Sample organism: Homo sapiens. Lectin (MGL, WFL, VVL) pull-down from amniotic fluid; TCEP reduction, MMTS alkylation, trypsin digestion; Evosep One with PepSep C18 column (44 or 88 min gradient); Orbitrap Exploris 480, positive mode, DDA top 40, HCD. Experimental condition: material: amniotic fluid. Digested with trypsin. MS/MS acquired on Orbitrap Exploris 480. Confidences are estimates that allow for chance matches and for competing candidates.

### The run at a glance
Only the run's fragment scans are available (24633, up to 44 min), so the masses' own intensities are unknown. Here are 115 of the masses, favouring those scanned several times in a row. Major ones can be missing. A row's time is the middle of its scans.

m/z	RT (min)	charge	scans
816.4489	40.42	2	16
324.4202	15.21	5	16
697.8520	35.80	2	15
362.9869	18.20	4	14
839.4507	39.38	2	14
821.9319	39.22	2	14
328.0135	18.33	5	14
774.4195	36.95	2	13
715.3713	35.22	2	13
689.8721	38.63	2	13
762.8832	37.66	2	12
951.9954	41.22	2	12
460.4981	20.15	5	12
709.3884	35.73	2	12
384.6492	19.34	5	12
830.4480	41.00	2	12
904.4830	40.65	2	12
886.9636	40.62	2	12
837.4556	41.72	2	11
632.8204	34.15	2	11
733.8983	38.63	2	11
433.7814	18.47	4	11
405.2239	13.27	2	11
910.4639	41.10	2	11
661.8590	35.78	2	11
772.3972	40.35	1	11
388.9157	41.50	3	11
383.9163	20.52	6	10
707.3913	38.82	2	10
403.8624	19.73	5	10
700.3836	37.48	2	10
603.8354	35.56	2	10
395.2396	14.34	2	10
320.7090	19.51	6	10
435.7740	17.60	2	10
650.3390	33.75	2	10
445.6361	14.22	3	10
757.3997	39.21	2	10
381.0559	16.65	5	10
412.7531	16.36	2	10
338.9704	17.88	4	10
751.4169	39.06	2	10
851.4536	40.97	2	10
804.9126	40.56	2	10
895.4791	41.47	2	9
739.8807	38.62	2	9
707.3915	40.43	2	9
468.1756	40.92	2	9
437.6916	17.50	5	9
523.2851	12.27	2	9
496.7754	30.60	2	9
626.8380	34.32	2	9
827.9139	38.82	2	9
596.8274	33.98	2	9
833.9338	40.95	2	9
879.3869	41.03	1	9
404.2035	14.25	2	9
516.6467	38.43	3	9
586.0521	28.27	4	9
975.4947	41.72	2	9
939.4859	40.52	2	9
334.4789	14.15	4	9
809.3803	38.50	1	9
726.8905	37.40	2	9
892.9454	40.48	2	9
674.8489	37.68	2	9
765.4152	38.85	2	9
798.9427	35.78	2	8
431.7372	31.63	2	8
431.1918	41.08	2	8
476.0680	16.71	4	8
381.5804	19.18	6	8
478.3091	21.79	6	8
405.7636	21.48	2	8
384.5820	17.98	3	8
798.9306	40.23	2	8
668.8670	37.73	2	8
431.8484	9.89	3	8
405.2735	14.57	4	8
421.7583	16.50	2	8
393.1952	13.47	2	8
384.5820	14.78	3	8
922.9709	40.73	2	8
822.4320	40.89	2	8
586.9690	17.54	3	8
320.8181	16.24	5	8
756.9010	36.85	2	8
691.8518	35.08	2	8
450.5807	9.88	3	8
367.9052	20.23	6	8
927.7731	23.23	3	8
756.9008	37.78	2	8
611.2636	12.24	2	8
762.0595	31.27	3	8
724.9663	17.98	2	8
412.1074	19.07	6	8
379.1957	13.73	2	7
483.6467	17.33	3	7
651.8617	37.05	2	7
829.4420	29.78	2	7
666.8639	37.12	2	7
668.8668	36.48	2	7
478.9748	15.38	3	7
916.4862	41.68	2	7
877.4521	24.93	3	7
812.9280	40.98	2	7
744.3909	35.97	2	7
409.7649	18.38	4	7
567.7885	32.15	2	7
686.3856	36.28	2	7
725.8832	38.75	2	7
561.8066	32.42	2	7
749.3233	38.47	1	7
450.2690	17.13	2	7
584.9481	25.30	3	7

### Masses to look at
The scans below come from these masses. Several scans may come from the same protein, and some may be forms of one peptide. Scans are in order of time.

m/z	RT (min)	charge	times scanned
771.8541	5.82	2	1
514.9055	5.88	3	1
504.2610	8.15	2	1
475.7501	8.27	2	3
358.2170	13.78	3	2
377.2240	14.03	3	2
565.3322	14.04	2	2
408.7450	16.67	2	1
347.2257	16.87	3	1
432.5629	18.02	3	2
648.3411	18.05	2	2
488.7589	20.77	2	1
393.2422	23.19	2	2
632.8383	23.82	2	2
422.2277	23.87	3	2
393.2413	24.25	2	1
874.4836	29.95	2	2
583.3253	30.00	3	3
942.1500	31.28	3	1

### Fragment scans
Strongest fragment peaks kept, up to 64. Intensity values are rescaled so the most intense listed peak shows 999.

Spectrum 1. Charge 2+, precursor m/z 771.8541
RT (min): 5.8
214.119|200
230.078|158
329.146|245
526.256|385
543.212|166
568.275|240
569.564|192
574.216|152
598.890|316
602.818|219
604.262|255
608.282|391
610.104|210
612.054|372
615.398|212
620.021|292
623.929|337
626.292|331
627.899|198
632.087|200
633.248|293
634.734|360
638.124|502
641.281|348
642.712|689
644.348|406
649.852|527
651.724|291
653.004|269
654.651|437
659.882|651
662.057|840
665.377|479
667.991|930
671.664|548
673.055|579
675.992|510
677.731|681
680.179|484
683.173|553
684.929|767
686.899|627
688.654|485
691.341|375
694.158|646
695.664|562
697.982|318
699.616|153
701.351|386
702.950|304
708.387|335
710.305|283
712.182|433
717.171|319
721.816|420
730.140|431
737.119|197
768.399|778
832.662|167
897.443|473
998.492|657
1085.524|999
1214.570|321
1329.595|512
Sequence: VNDESTEGK[+57.0215]TSYR
Assignment confidence: moderate, 70%
Alternative assignments: other, very weak, 30%
Source protein: Apolipoprotein B-100 (APOB, P04114), if the peptide is right
Labelled peaks:
214.119	b2
329.146	b3
768.399	y6
897.443	y7
998.492	y8
1085.524	y9
1214.570	y10
1329.595	y11

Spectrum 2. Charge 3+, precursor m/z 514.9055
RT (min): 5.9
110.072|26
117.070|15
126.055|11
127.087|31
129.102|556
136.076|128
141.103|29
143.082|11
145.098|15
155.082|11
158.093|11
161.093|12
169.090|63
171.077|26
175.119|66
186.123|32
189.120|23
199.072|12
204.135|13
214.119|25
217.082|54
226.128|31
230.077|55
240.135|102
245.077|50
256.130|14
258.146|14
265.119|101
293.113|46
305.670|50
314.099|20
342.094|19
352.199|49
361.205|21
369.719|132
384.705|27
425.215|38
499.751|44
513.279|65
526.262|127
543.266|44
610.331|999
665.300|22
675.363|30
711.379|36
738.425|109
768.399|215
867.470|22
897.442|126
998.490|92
Sequence: VNDESTEGK[+57.0215]TSYR
Assignment confidence: strong, 90%
Source protein: Apolipoprotein B-100 (APOB, P04114)
Labelled peaks:
136.076	imm Y
158.093	y1-NH3
175.119	y1
186.123	a2
214.119	b2
384.705	y6(2+)
425.215	y3
499.751	y8(2+)
526.262	y4
543.266	y9(2+)
665.300	y11(2+)
711.379	y5
768.399	y6
897.442	y7
998.490	y8

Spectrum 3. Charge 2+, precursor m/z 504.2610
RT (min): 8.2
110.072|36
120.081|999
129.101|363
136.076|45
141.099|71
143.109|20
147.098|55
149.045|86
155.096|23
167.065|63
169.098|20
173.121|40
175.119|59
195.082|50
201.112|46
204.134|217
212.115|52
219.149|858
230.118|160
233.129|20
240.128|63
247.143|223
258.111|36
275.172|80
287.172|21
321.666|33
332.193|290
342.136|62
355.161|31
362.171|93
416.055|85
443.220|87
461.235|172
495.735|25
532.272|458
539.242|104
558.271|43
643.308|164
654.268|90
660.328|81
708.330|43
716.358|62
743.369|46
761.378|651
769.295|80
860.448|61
Sequence: unassigned

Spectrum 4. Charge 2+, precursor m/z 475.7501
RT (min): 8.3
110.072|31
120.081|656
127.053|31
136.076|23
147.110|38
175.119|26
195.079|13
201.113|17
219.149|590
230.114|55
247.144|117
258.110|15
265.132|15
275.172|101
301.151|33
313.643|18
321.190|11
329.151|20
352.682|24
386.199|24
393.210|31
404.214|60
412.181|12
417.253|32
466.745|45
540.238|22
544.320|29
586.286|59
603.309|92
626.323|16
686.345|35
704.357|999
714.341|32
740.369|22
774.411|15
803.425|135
Sequence: FVTQAEGAK
Assignment confidence: very strong, 99%
Source protein: Apolipoprotein B-100 (APOB, P04114)
Labelled peaks:
120.081	imm F
147.110	y1
219.149	a2
230.114	int TQ
247.144	b2
258.110	int AEG
275.172	y3
301.151	int TQA
352.682	y7(2+)
386.199	y4-H2O
393.210	y8-H2O(2+)
404.214	y4
466.745	p-H2O(2+)
586.286	y6-NH3
603.309	y6
686.345	y7-H2O
704.357	y7
803.425	y8

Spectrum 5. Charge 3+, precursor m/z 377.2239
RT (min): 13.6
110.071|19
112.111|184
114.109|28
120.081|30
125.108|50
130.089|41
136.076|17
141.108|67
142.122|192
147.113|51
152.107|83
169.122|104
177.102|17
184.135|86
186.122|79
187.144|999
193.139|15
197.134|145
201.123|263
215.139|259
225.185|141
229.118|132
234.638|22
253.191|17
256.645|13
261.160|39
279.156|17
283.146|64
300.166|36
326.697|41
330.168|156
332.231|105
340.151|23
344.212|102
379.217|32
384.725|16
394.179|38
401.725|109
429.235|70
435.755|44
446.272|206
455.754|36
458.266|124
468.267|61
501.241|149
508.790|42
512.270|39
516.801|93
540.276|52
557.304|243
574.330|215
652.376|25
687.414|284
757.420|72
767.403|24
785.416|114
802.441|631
Sequence: LTLDIQNK[+57.0215]K
Assignment confidence: strong, 90%
Source protein: Apolipoprotein B-100 (APOB, P04114)
Labelled peaks:
147.113	y1
187.144	a2
201.123	int LD-CO
215.139	b2
229.118	int LD
279.156	y4-NH3(2+)
300.166	int NK[+57.0215]
330.168	int TLD
332.231	y2
344.212	y5(2+)
401.725	y6(2+)
446.272	y3
458.266	y7(2+)
508.790	y8(2+)
557.304	y4-NH3
574.330	y4
687.414	y5
785.416	y6-NH3
802.441	y6

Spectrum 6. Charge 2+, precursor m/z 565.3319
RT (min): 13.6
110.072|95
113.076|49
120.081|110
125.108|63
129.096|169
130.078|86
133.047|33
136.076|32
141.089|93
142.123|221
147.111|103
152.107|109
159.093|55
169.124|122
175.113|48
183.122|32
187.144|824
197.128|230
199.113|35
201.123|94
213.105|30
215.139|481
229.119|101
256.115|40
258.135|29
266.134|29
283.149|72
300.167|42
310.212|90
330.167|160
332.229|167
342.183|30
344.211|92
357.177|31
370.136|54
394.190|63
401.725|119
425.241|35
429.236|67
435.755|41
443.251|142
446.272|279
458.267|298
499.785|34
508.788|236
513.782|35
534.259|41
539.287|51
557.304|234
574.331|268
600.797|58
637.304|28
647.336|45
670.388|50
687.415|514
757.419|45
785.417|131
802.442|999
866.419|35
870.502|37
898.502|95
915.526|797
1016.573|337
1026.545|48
Same neutral mass as scan 5, in a different charge state and at about the same time. The peaks in common include that scan's y3, y4, y5, y5(2+), y6, y6(2+), y7(2+) and y8(2+).
Sequence: LTLDIQNK[+57.0215]K
Assignment confidence: strong, 90%
Source protein: Apolipoprotein B-100 (APOB, P04114)
Labelled peaks:
147.111	y1
187.144	a2
197.128	b2-H2O
201.123	int LD-CO
215.139	b2
229.119	int LD
300.167	int NK[+57.0215]
310.212	b3-H2O
330.167	int TLD
332.229	y2
344.211	y5(2+)
357.177	int DIQ
401.725	y6(2+)
425.241	b4-H2O
443.251	b4
446.272	y3
458.267	y7(2+)
499.785	y8-H2O(2+)
508.788	y8(2+)
557.304	y4-NH3
574.331	y4
670.388	y5-NH3
687.415	y5
785.417	y6-NH3
802.442	y6
898.502	y7-NH3
915.526	y7
1016.573	y8

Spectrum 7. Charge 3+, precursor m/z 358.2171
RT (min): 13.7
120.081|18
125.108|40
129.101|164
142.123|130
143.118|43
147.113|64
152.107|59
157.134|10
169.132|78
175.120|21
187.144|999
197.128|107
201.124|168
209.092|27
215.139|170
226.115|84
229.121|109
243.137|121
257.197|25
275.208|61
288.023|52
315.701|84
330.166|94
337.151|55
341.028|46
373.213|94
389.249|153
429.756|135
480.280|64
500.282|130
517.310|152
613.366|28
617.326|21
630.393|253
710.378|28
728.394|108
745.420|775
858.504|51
Relative to scan 6, the neutral mass is about 57.02 Da lighter. Shared peaks include that scan's b2 and y1. Moved by the same mass, divided by the ion's charge: that scan's y2 to 275.208, y3 to 389.249, y4 to 517.310, y5 to 630.393, y5(2+) to 315.701.
Sequence: LTLDIQNKK
Assignment confidence: very strong, 99%
Source protein: Apolipoprotein B-100 (APOB, P04114)
Labelled peaks:
129.101	y1-H2O
147.113	y1
187.144	a2
197.128	b2-H2O
215.139	b2
257.197	y2-H2O
275.208	y2
315.701	y5(2+)
330.166	int TLD
373.213	y6(2+)
389.249	y3
429.756	y7(2+)
480.280	y8(2+)
500.282	y4-NH3
517.310	y4
613.366	y5-NH3
630.393	y5
728.394	y6-NH3
745.420	y6
858.504	y7

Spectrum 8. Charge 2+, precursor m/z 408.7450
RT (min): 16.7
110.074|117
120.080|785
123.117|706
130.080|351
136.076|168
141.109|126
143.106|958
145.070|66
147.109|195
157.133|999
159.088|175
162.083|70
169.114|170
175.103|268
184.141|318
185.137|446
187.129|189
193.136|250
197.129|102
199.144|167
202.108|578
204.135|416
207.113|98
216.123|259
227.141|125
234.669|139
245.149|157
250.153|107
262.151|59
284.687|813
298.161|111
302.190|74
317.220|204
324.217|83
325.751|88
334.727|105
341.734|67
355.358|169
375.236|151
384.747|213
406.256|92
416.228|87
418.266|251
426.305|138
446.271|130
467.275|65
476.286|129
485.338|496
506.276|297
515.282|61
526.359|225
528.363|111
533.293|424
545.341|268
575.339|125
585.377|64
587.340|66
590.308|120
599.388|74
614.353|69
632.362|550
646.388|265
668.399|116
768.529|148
Sequence: no confident match

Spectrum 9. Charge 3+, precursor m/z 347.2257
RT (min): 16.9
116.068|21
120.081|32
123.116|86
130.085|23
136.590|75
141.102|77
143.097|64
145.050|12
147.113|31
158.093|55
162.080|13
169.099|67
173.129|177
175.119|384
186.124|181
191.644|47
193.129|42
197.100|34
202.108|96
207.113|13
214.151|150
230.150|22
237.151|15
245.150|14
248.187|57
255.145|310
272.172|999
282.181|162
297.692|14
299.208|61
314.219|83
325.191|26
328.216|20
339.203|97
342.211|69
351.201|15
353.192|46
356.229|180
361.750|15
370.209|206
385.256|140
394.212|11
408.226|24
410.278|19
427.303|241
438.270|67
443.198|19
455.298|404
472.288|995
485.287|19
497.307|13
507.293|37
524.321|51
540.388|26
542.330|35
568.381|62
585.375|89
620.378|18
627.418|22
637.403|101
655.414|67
Sequence: [+57.0215]-IKGVISIPR
Assignment confidence: weak, 50%
Alternative assignments: IK[+57.0215]GVISIPR, very weak, 25%; other, very weak, 25%
These differ only in where the modification sits.
Source protein: Apolipoprotein B-100 (APOB, P04114), if the peptide is right
Labelled peaks for the leading candidate:
136.590	y2(2+)
141.102	b2-H2O(2+)
158.093	y1-NH3
175.119	y1
186.124	int KG
193.129	y3(2+)
255.145	y2-NH3
272.172	y2
282.181	b2-NH3
299.208	b2
339.203	b3-NH3
356.229	b3
385.256	y3
427.303	a4
438.270	b4-NH3
455.298	b4
472.288	y4
540.388	a5
568.381	b5
585.375	y5
627.418	a6
637.403	b6-H2O
655.414	b6

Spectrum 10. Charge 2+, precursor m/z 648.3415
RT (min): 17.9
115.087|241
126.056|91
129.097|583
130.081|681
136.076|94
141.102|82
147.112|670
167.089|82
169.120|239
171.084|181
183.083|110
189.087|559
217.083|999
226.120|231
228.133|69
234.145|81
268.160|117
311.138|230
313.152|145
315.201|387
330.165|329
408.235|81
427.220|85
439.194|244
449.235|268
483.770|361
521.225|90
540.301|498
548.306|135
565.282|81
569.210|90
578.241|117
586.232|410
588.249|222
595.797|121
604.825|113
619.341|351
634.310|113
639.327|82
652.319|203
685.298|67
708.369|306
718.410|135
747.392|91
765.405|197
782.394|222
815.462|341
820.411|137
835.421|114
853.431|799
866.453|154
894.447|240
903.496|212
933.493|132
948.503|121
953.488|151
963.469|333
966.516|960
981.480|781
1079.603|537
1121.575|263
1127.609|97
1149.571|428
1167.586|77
Sequence: SEILAH[+57.0215]WSPAK
Assignment confidence: strong, 90%
Source protein: Apolipoprotein B-100 (APOB, P04114)
Labelled peaks:
147.112	y1
189.087	a2
217.083	b2
315.201	y3
330.165	b3
427.220	y7(2+)
540.301	y9(2+)
604.825	y10(2+)
639.327	p-H2O(2+)
708.369	b6
782.394	y6
835.421	y7-H2O
853.431	y7
866.453	a7
894.447	b7
948.503	y8-H2O
953.488	a8
963.469	b8-H2O
966.516	y8
981.480	b8
1079.603	y9
1121.575	a10
1149.571	b10

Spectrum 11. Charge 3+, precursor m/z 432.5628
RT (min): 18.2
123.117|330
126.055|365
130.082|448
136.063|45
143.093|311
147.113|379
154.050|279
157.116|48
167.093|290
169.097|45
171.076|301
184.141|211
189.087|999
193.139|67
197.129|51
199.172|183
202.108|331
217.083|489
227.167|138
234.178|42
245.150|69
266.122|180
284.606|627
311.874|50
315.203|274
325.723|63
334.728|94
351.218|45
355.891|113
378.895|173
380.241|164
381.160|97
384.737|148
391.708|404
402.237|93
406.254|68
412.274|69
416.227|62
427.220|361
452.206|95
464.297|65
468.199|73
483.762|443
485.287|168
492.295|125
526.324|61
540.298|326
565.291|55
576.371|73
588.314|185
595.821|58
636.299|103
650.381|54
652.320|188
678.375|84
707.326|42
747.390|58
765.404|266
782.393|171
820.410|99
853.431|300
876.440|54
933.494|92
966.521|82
Same neutral mass as scan 10, in a different charge state and at about the same time. The peaks in common include that scan's b2, y1, y3, y6, y7, y7(2+), y8 and y9(2+).
Sequence: SEILAH[+57.0215]WSPAK
Assignment confidence: strong, 90%
Source protein: Apolipoprotein B-100 (APOB, P04114)
Labelled peaks:
147.113	y1
189.087	a2
217.083	b2
315.203	y3
391.708	y6(2+)
402.237	y4
427.220	y7(2+)
452.206	int AH[+57.0215]W
468.199	int H[+57.0215]WS
483.762	y8(2+)
492.295	int ILAH[+57.0215]
540.298	y9(2+)
565.291	int LAH[+57.0215]W
588.314	y5
595.821	y10-H2O(2+)
782.393	y6
853.431	y7
876.440	b7-H2O
966.521	y8

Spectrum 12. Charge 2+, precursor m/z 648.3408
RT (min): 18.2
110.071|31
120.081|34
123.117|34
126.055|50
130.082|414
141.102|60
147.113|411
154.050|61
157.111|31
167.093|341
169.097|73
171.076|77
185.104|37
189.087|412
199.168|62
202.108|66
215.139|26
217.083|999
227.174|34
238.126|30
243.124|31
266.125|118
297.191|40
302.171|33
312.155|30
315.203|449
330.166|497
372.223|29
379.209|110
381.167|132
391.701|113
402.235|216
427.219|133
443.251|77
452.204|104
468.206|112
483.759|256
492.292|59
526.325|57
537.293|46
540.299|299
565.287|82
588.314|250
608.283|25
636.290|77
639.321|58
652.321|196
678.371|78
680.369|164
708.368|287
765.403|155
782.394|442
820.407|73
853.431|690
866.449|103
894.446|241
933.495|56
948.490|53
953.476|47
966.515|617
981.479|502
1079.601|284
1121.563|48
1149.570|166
The same neutral mass as scan 11, in a different charge state and at about the same time. Recurring here: that scan's y5, y6, y6(2+), y7, y7(2+), y8, y8(2+) and y9(2+).
Sequence: SEILAH[+57.0215]WSPAK
Assignment confidence: strong, 90%
Source protein: Apolipoprotein B-100 (APOB, P04114)
Labelled peaks:
110.071	imm H
141.102	int PA-CO
147.113	y1
169.097	int PA
189.087	a2
217.083	b2
227.174	int IL
266.125	int AH[+57.0215]
297.191	y3-H2O
302.171	a3
312.155	b3-H2O
315.203	y3
330.166	b3
379.209	int LAH[+57.0215]
381.167	int H[+57.0215]W
391.701	y6(2+)
402.235	y4
427.219	y7(2+)
443.251	b4
452.204	int AH[+57.0215]W
483.759	y8(2+)
492.292	int ILAH[+57.0215]
540.299	y9(2+)
565.287	int LAH[+57.0215]W
588.314	y5
680.369	a6
708.368	b6
782.394	y6
853.431	y7
866.449	a7
894.446	b7
966.515	y8
981.479	b8
1079.601	y9
1149.570	b10

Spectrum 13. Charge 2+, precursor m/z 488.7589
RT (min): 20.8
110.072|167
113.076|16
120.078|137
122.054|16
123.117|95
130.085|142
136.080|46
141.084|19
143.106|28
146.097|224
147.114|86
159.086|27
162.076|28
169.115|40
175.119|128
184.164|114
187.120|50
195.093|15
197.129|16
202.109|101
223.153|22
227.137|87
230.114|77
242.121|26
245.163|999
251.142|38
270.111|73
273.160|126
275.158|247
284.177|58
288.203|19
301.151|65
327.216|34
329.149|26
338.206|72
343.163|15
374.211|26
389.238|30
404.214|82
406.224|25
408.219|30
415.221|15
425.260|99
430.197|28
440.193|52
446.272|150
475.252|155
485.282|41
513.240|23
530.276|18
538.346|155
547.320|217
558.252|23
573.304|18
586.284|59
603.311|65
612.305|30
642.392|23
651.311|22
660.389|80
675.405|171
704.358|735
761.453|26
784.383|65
Against scan 4, the neutral mass is about 26.02 Da heavier. Recurring here: that scan's y1, y4, y6 and y7. Shifted by that mass: scan 4's b2 to 273.160.
Sequence: [+26.0157]-FVTQAEGAK
Assignment confidence: moderate, 80%
Alternative assignments: other, very weak, 20%
Source protein: Apolipoprotein B-100 (APOB, P04114), if the peptide is right
Labelled peaks:
130.085	y1-NH3
146.097	a1
147.114	y1
230.114	int TQ
245.163	a2
273.160	b2
301.151	int TQA
329.149	int QAE
374.211	b3
404.214	y4
430.197	int TQAE
475.252	y5
573.304	b5
586.284	y6-NH3
603.311	y6
704.358	y7

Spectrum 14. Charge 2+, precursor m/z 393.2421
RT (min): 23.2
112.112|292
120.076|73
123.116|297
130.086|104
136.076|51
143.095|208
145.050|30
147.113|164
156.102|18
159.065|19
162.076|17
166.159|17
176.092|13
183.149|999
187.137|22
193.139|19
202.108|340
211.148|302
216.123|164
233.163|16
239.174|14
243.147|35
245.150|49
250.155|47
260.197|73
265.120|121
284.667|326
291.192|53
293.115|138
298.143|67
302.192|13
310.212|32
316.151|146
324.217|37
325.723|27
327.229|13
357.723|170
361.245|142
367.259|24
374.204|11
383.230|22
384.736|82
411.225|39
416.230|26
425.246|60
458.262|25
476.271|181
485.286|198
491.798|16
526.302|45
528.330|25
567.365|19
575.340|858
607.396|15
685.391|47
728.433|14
Sequence: [+26.0157]-ALVDTLK
Assignment confidence: moderate, 80%
Alternative assignments: other, very weak, 20%
Source protein: Apolipoprotein B-100 (APOB, P04114) (or a close relative), if the peptide is right
Labelled peaks:
130.086	y1-NH3
147.113	y1
183.149	a2
260.197	y2
310.212	b3
316.151	int VDT
361.245	y3
458.262	y4-H2O
476.271	y4
575.340	y5

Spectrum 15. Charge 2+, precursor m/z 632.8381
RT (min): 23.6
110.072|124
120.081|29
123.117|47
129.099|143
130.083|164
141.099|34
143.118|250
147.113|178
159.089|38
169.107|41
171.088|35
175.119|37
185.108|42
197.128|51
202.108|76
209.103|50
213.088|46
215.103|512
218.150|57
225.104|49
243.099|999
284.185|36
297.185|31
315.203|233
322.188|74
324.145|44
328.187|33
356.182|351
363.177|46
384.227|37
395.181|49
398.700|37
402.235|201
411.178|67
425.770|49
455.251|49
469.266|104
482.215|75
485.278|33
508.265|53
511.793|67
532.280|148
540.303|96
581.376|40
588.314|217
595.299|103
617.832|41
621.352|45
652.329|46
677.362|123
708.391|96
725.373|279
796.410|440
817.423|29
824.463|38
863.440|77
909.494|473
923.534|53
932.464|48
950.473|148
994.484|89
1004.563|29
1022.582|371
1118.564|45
Relative to scan 11, this peptide measures about 31.00 Da lighter. Shared peaks include that scan's y1, y3, y4 and y5.
Sequence: [+26.0157]-SEILAHWSPAK
Assignment confidence: weak, 60%
Alternative assignments: other, weak, 40%
Source protein: Apolipoprotein B-100 (APOB, P04114), if the peptide is right
Labelled peaks:
110.072	imm H
147.113	y1
159.089	imm W
209.103	int AH
215.103	a2
218.150	y2
243.099	b2
315.203	y3
322.188	int LAH
324.145	int HW
328.187	a3
356.182	b3
384.227	y4-H2O
395.181	int AHW
402.235	y4
411.178	int HWS
455.251	y8(2+)
469.266	b4
482.215	int AHWS
508.265	int LAHW
511.793	y9(2+)
540.303	b5
588.314	y5
677.362	b6
725.373	y6
796.410	y7
863.440	b7
909.494	y8
932.464	b8-H2O
950.473	b8
1004.563	y9-H2O
1022.582	y9
1118.564	b10

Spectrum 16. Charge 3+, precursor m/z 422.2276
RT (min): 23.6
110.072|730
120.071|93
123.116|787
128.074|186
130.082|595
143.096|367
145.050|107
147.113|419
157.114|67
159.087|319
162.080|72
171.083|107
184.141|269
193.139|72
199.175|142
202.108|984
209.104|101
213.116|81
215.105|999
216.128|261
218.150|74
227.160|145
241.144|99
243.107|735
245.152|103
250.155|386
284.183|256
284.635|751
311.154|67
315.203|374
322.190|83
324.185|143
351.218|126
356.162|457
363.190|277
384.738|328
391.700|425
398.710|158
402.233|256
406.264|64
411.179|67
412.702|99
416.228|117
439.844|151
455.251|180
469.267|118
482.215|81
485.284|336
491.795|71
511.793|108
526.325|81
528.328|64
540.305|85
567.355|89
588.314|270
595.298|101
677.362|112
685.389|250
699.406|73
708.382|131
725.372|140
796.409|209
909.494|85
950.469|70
Relative to scan 11, this peptide measures about 31.01 Da lighter. The peaks in common include scan 11's y1, y3, y4 and y5.
Sequence: [+26.0157]-SEILAHWSPAK
Assignment confidence: strong, 90%
Source protein: Apolipoprotein B-100 (APOB, P04114)
Labelled peaks:
110.072	imm H
147.113	y1
215.105	a2
218.150	y2
315.203	y3
322.190	int LAH
363.190	y6(2+)
398.710	y7(2+)
402.233	y4
411.179	int HWS
416.228	p-H2O(3+)
455.251	y8(2+)
469.267	b4
482.215	int AHWS
511.793	y9(2+)
540.305	b5
588.314	y5
677.362	b6
725.372	y6
796.409	y7
909.494	y8
950.469	b8

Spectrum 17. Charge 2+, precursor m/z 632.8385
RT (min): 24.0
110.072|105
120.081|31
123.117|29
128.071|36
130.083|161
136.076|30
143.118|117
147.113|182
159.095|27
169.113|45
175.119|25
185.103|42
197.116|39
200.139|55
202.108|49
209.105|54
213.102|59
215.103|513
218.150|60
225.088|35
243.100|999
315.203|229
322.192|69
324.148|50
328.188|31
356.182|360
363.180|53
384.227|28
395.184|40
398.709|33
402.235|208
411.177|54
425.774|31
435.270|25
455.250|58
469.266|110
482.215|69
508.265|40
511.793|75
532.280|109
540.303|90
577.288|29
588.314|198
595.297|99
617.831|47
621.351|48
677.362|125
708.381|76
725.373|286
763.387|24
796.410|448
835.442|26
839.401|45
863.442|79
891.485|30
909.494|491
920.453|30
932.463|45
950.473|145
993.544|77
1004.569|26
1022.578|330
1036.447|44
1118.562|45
The same neutral mass as scan 16, at another charge and at about the same time. The peaks in common include that scan's y4, y5, y6, y7, y7(2+), y8, y8(2+) and y9(2+).
Sequence: [+26.0157]-SEILAHWSPAK
Assignment confidence: moderate, 80%
Alternative assignments: other, very weak, 20%
Source protein: Apolipoprotein B-100 (APOB, P04114), if the peptide is right
Labelled peaks:
110.072	imm H
147.113	y1
200.139	y2-H2O
209.105	int AH
215.103	a2
218.150	y2
225.088	b2-H2O
243.100	b2
315.203	y3
324.148	int HW
328.188	a3
356.182	b3
384.227	y4-H2O
395.184	int AHW
398.709	y7(2+)
402.235	y4
411.177	int HWS
435.270	int ILAH
455.250	y8(2+)
469.266	b4
482.215	int AHWS
508.265	int LAHW
511.793	y9(2+)
540.303	b5
588.314	y5
677.362	b6
725.373	y6
796.410	y7
835.442	a7
863.442	b7
891.485	y8-H2O
909.494	y8
932.463	b8-H2O
950.473	b8
1004.569	y9-H2O
1022.578	y9
1118.562	b10

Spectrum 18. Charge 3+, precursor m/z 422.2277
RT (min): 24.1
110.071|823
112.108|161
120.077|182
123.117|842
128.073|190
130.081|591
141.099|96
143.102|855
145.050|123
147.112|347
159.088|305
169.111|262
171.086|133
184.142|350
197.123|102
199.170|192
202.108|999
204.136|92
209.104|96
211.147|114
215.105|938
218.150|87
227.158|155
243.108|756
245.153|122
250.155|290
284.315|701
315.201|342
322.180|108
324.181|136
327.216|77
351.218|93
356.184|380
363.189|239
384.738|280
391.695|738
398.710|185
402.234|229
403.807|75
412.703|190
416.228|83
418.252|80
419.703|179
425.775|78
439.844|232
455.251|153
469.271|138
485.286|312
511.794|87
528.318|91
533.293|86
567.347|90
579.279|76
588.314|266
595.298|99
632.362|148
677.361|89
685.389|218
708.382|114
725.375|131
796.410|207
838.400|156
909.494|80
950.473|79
Same precursor as scan 16 and at about the same time. Shared peaks include scan 16's y5, y6, y6(2+), y7, y7(2+), y8, y8(2+) and y9(2+).
Sequence: [+26.0157]-SEILAHWSPAK
Assignment confidence: strong, 85%
Alternative assignments: other, very weak, 15%
Source protein: Apolipoprotein B-100 (APOB, P04114)
Labelled peaks:
110.071	imm H
147.112	y1
215.105	a2
218.150	y2
315.201	y3
356.184	b3
363.189	y6(2+)
398.710	y7(2+)
402.234	y4
416.228	p-H2O(3+)
455.251	y8(2+)
469.271	b4
511.794	y9(2+)
588.314	y5
677.361	b6
725.375	y6
796.410	y7
909.494	y8
950.473	b8

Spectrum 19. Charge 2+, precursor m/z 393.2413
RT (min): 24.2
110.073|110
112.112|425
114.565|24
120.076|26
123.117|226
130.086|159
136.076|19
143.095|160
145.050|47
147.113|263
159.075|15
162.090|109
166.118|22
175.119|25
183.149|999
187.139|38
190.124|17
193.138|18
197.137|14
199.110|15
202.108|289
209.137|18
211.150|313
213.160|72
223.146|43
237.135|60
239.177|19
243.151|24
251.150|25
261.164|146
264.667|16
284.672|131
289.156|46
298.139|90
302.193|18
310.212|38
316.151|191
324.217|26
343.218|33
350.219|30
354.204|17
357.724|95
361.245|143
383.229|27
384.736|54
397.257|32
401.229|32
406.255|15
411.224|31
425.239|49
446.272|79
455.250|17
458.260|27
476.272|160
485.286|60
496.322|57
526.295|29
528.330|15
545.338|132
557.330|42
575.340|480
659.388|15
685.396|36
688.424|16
Sequence: [+26.0157]-ALVDTLK
Assignment confidence: strong, 85%
Alternative assignments: other, very weak, 15%
Source protein: Apolipoprotein B-100 (APOB, P04114) (or a close relative)
Labelled peaks:
130.086	y1-NH3
147.113	y1
183.149	a2
213.160	int LV
298.139	int VDT-H2O
310.212	b3
316.151	int VDT
361.245	y3
425.239	b4
458.260	y4-H2O
476.272	y4
557.330	y5-H2O
575.340	y5
688.424	y6

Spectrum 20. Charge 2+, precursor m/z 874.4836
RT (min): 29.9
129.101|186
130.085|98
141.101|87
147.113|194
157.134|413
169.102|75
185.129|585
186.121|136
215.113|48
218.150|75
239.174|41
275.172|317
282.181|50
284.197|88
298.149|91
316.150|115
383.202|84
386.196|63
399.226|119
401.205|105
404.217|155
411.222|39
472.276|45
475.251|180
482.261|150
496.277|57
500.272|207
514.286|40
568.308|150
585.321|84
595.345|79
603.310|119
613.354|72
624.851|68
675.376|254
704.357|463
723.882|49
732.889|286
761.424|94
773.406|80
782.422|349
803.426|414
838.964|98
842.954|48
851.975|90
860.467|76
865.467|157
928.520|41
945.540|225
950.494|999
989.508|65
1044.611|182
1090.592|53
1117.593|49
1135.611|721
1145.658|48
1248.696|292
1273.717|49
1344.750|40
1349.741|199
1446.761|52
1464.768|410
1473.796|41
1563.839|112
Relative to scan 4, the neutral mass is about 797.47 Da heavier. Shared peaks include scan 4's y1, y3, y4, y6, y7 and y8. Moved by the same mass: that scan's b2 to 1044.611 (b9 here).
Sequence: ALVDTLK[+57.0215]FVTQAEGAK
Assignment confidence: strong, 90%
Source protein: Apolipoprotein B-100 (APOB, P04114)
Labelled peaks:
129.101	y1-H2O
130.085	y1-NH3
147.113	y1
157.134	a2
185.129	b2
218.150	y2
275.172	y3
284.197	b3
316.150	int VDT
399.226	b4
404.217	y4
472.276	a5
475.251	y5
482.261	b5-H2O
500.272	b5
568.308	y10(2+)
595.345	b6-H2O
603.310	y6
613.354	b6
624.851	y11(2+)
675.376	y12(2+)
704.357	y7
723.882	y13-H2O(2+)
732.889	y13(2+)
782.422	y14(2+)
803.426	y8
838.964	y15(2+)
928.520	b8-NH3
945.540	b8
950.494	y9
1044.611	b9
1117.593	y10-H2O
1135.611	y10
1145.658	b10
1248.696	y11
1273.717	b11
1344.750	b12
1349.741	y12
1446.761	y13-H2O
1464.768	y13
1473.796	b13
1563.839	y14

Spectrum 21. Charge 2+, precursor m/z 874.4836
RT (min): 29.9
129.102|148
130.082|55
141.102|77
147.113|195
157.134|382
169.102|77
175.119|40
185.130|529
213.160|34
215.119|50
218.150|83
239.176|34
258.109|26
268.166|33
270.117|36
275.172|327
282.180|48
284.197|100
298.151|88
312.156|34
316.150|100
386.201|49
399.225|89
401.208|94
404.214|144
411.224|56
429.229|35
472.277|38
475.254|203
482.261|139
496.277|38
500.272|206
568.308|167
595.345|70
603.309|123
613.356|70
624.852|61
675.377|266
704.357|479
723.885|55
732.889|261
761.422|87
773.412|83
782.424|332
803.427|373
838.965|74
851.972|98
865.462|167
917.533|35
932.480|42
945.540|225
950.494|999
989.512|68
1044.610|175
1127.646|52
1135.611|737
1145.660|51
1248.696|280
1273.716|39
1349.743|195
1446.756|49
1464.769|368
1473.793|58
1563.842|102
The same precursor as scan 20 and at about the same time. Recurring here: scan 20's y11(2+), y12, y12(2+), y13, y13(2+), y14, y14(2+) and y15(2+).
Sequence: ALVDTLK[+57.0215]FVTQAEGAK
Assignment confidence: strong, 90%
Source protein: Apolipoprotein B-100 (APOB, P04114)
Labelled peaks:
129.102	y1-H2O
147.113	y1
157.134	a2
185.130	b2
213.160	int LV
218.150	y2
258.109	int AEG
275.172	y3
284.197	b3
316.150	int VDT
386.201	y4-H2O
399.225	b4
404.214	y4
472.277	a5
475.254	y5
482.261	b5-H2O
500.272	b5
568.308	y10(2+)
595.345	b6-H2O
603.309	y6
613.356	b6
624.852	y11(2+)
675.377	y12(2+)
704.357	y7
723.885	y13-H2O(2+)
732.889	y13(2+)
773.412	y14-H2O(2+)
782.424	y14(2+)
803.427	y8
838.965	y15(2+)
932.480	y9-H2O
945.540	b8
950.494	y9
1044.610	b9
1127.646	b10-H2O
1135.611	y10
1145.660	b10
1248.696	y11
1273.716	b11
1349.743	y12
1446.756	y13-H2O
1464.769	y13
1473.793	b13
1563.842	y14

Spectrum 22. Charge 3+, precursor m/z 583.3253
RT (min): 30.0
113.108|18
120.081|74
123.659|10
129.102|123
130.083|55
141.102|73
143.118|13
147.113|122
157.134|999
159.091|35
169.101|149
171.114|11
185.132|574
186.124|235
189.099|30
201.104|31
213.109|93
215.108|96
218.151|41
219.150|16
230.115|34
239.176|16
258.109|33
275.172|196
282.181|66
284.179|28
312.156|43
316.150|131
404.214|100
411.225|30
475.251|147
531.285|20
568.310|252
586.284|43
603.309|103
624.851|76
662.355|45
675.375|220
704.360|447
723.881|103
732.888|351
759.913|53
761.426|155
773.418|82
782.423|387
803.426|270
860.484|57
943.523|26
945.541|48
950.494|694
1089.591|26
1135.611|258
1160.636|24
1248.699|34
Same neutral mass as scan 20, in a different charge state and at about the same time. Recurring here: that scan's y9, y10, y10(2+), y11, y11(2+), y12(2+), y13(2+) and y14(2+).
Sequence: ALVDTLK[+57.0215]FVTQAEGAK
Assignment confidence: strong, 90%
Source protein: Apolipoprotein B-100 (APOB, P04114)
Labelled peaks:
120.081	imm F
129.102	y1-H2O
147.113	y1
157.134	a2
218.151	y2
230.115	int TQ
258.109	int AEG
275.172	y3
316.150	int VDT
404.214	y4
475.251	y5
568.310	y10(2+)
586.284	y6-NH3
603.309	y6
624.851	y11(2+)
675.375	y12(2+)
704.360	y7
723.881	y13-H2O(2+)
732.888	y13(2+)
773.418	y14-H2O(2+)
782.423	y14(2+)
803.426	y8
945.541	b8
950.494	y9
1135.611	y10
1248.699	y11

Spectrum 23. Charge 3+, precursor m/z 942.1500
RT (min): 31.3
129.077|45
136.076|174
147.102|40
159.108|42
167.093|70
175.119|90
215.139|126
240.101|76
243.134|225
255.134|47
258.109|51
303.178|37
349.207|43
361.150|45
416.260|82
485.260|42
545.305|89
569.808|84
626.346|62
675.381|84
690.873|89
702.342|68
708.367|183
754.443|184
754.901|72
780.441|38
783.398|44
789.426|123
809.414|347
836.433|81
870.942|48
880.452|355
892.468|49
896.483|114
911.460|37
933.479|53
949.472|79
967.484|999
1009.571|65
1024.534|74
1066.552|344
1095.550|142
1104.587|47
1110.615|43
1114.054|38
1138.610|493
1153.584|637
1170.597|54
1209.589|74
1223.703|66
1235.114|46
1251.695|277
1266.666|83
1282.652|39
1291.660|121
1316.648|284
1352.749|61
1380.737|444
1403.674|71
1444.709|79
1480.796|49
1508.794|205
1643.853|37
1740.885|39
Sequence: LELELRPTGEIEQYSVSATYELQR
Assignment confidence: very strong, 99%
Source protein: Apolipoprotein B-100 (APOB, P04114)
Labelled peaks:
136.076	imm Y
175.119	y1
215.139	a2
243.134	b2
258.109	int EQ
303.178	y2
416.260	y3
485.260	b4
545.305	y4
569.808	b10(2+)
626.346	b11(2+)
690.873	b12(2+)
708.367	y5
754.443	b6
754.901	b13(2+)
809.414	y6
836.433	b14(2+)
870.942	b15-H2O(2+)
880.452	y7
949.472	y8-H2O
967.484	y8
1009.571	b9
1066.552	y9
1110.615	a10
1114.054	y19(2+)
1138.610	b10
1153.584	y10
1170.597	y20(2+)
1223.703	a11
1235.114	y21(2+)
1251.695	b11
1282.652	y22-H2O(2+)
1291.660	y22(2+)
1316.648	y11
1352.749	a12
1380.737	b12
1444.709	y12
1480.796	a13
1508.794	b13
1740.885	b15-H2O

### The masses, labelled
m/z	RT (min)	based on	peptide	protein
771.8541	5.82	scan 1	VNDESTEGK[+57.0215]TSYR (uncertain)	APOB, if the peptide is right
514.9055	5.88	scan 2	VNDESTEGK[+57.0215]TSYR	APOB
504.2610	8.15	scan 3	no label	-
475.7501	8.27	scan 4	FVTQAEGAK	APOB
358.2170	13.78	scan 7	LTLDIQNKK	APOB
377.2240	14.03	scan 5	LTLDIQNK[+57.0215]K	APOB
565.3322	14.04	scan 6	LTLDIQNK[+57.0215]K	APOB
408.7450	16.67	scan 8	no label	-
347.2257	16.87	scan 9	[+57.0215]-IKGVISIPR (only a guess)	APOB, if the peptide is right
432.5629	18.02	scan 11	SEILAH[+57.0215]WSPAK	APOB
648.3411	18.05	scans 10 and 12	SEILAH[+57.0215]WSPAK	APOB
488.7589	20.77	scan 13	[+26.0157]-FVTQAEGAK (uncertain)	APOB, if the peptide is right
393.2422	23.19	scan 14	[+26.0157]-ALVDTLK (uncertain)	APOB (or a close relative), if the peptide is right
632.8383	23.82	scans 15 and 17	[+26.0157]-SEILAHWSPAK (uncertain)	APOB, if the peptide is right
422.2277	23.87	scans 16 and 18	[+26.0157]-SEILAHWSPAK	APOB
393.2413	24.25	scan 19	[+26.0157]-ALVDTLK	APOB (or a close relative)
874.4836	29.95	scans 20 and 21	ALVDTLK[+57.0215]FVTQAEGAK	APOB
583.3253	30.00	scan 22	ALVDTLK[+57.0215]FVTQAEGAK	APOB
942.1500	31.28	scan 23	LELELRPTGEIEQYSVSATYELQR	APOB

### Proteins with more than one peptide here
- Scans 2, 4, 5, 6, 7, 10, 11, 12, 16, 18, 19, 20, 21, 22 and 23: 7 peptides of Apolipoprotein B-100 (APOB, P04114). These scans cover residues 1001-1024, 1028-1043, 1079-1100 and 1135-1145 of its 4563 residues. 1 of the peptides could also come from a close relative. Scans 1, 9, 13, 14, 15 and 17 may belong here too.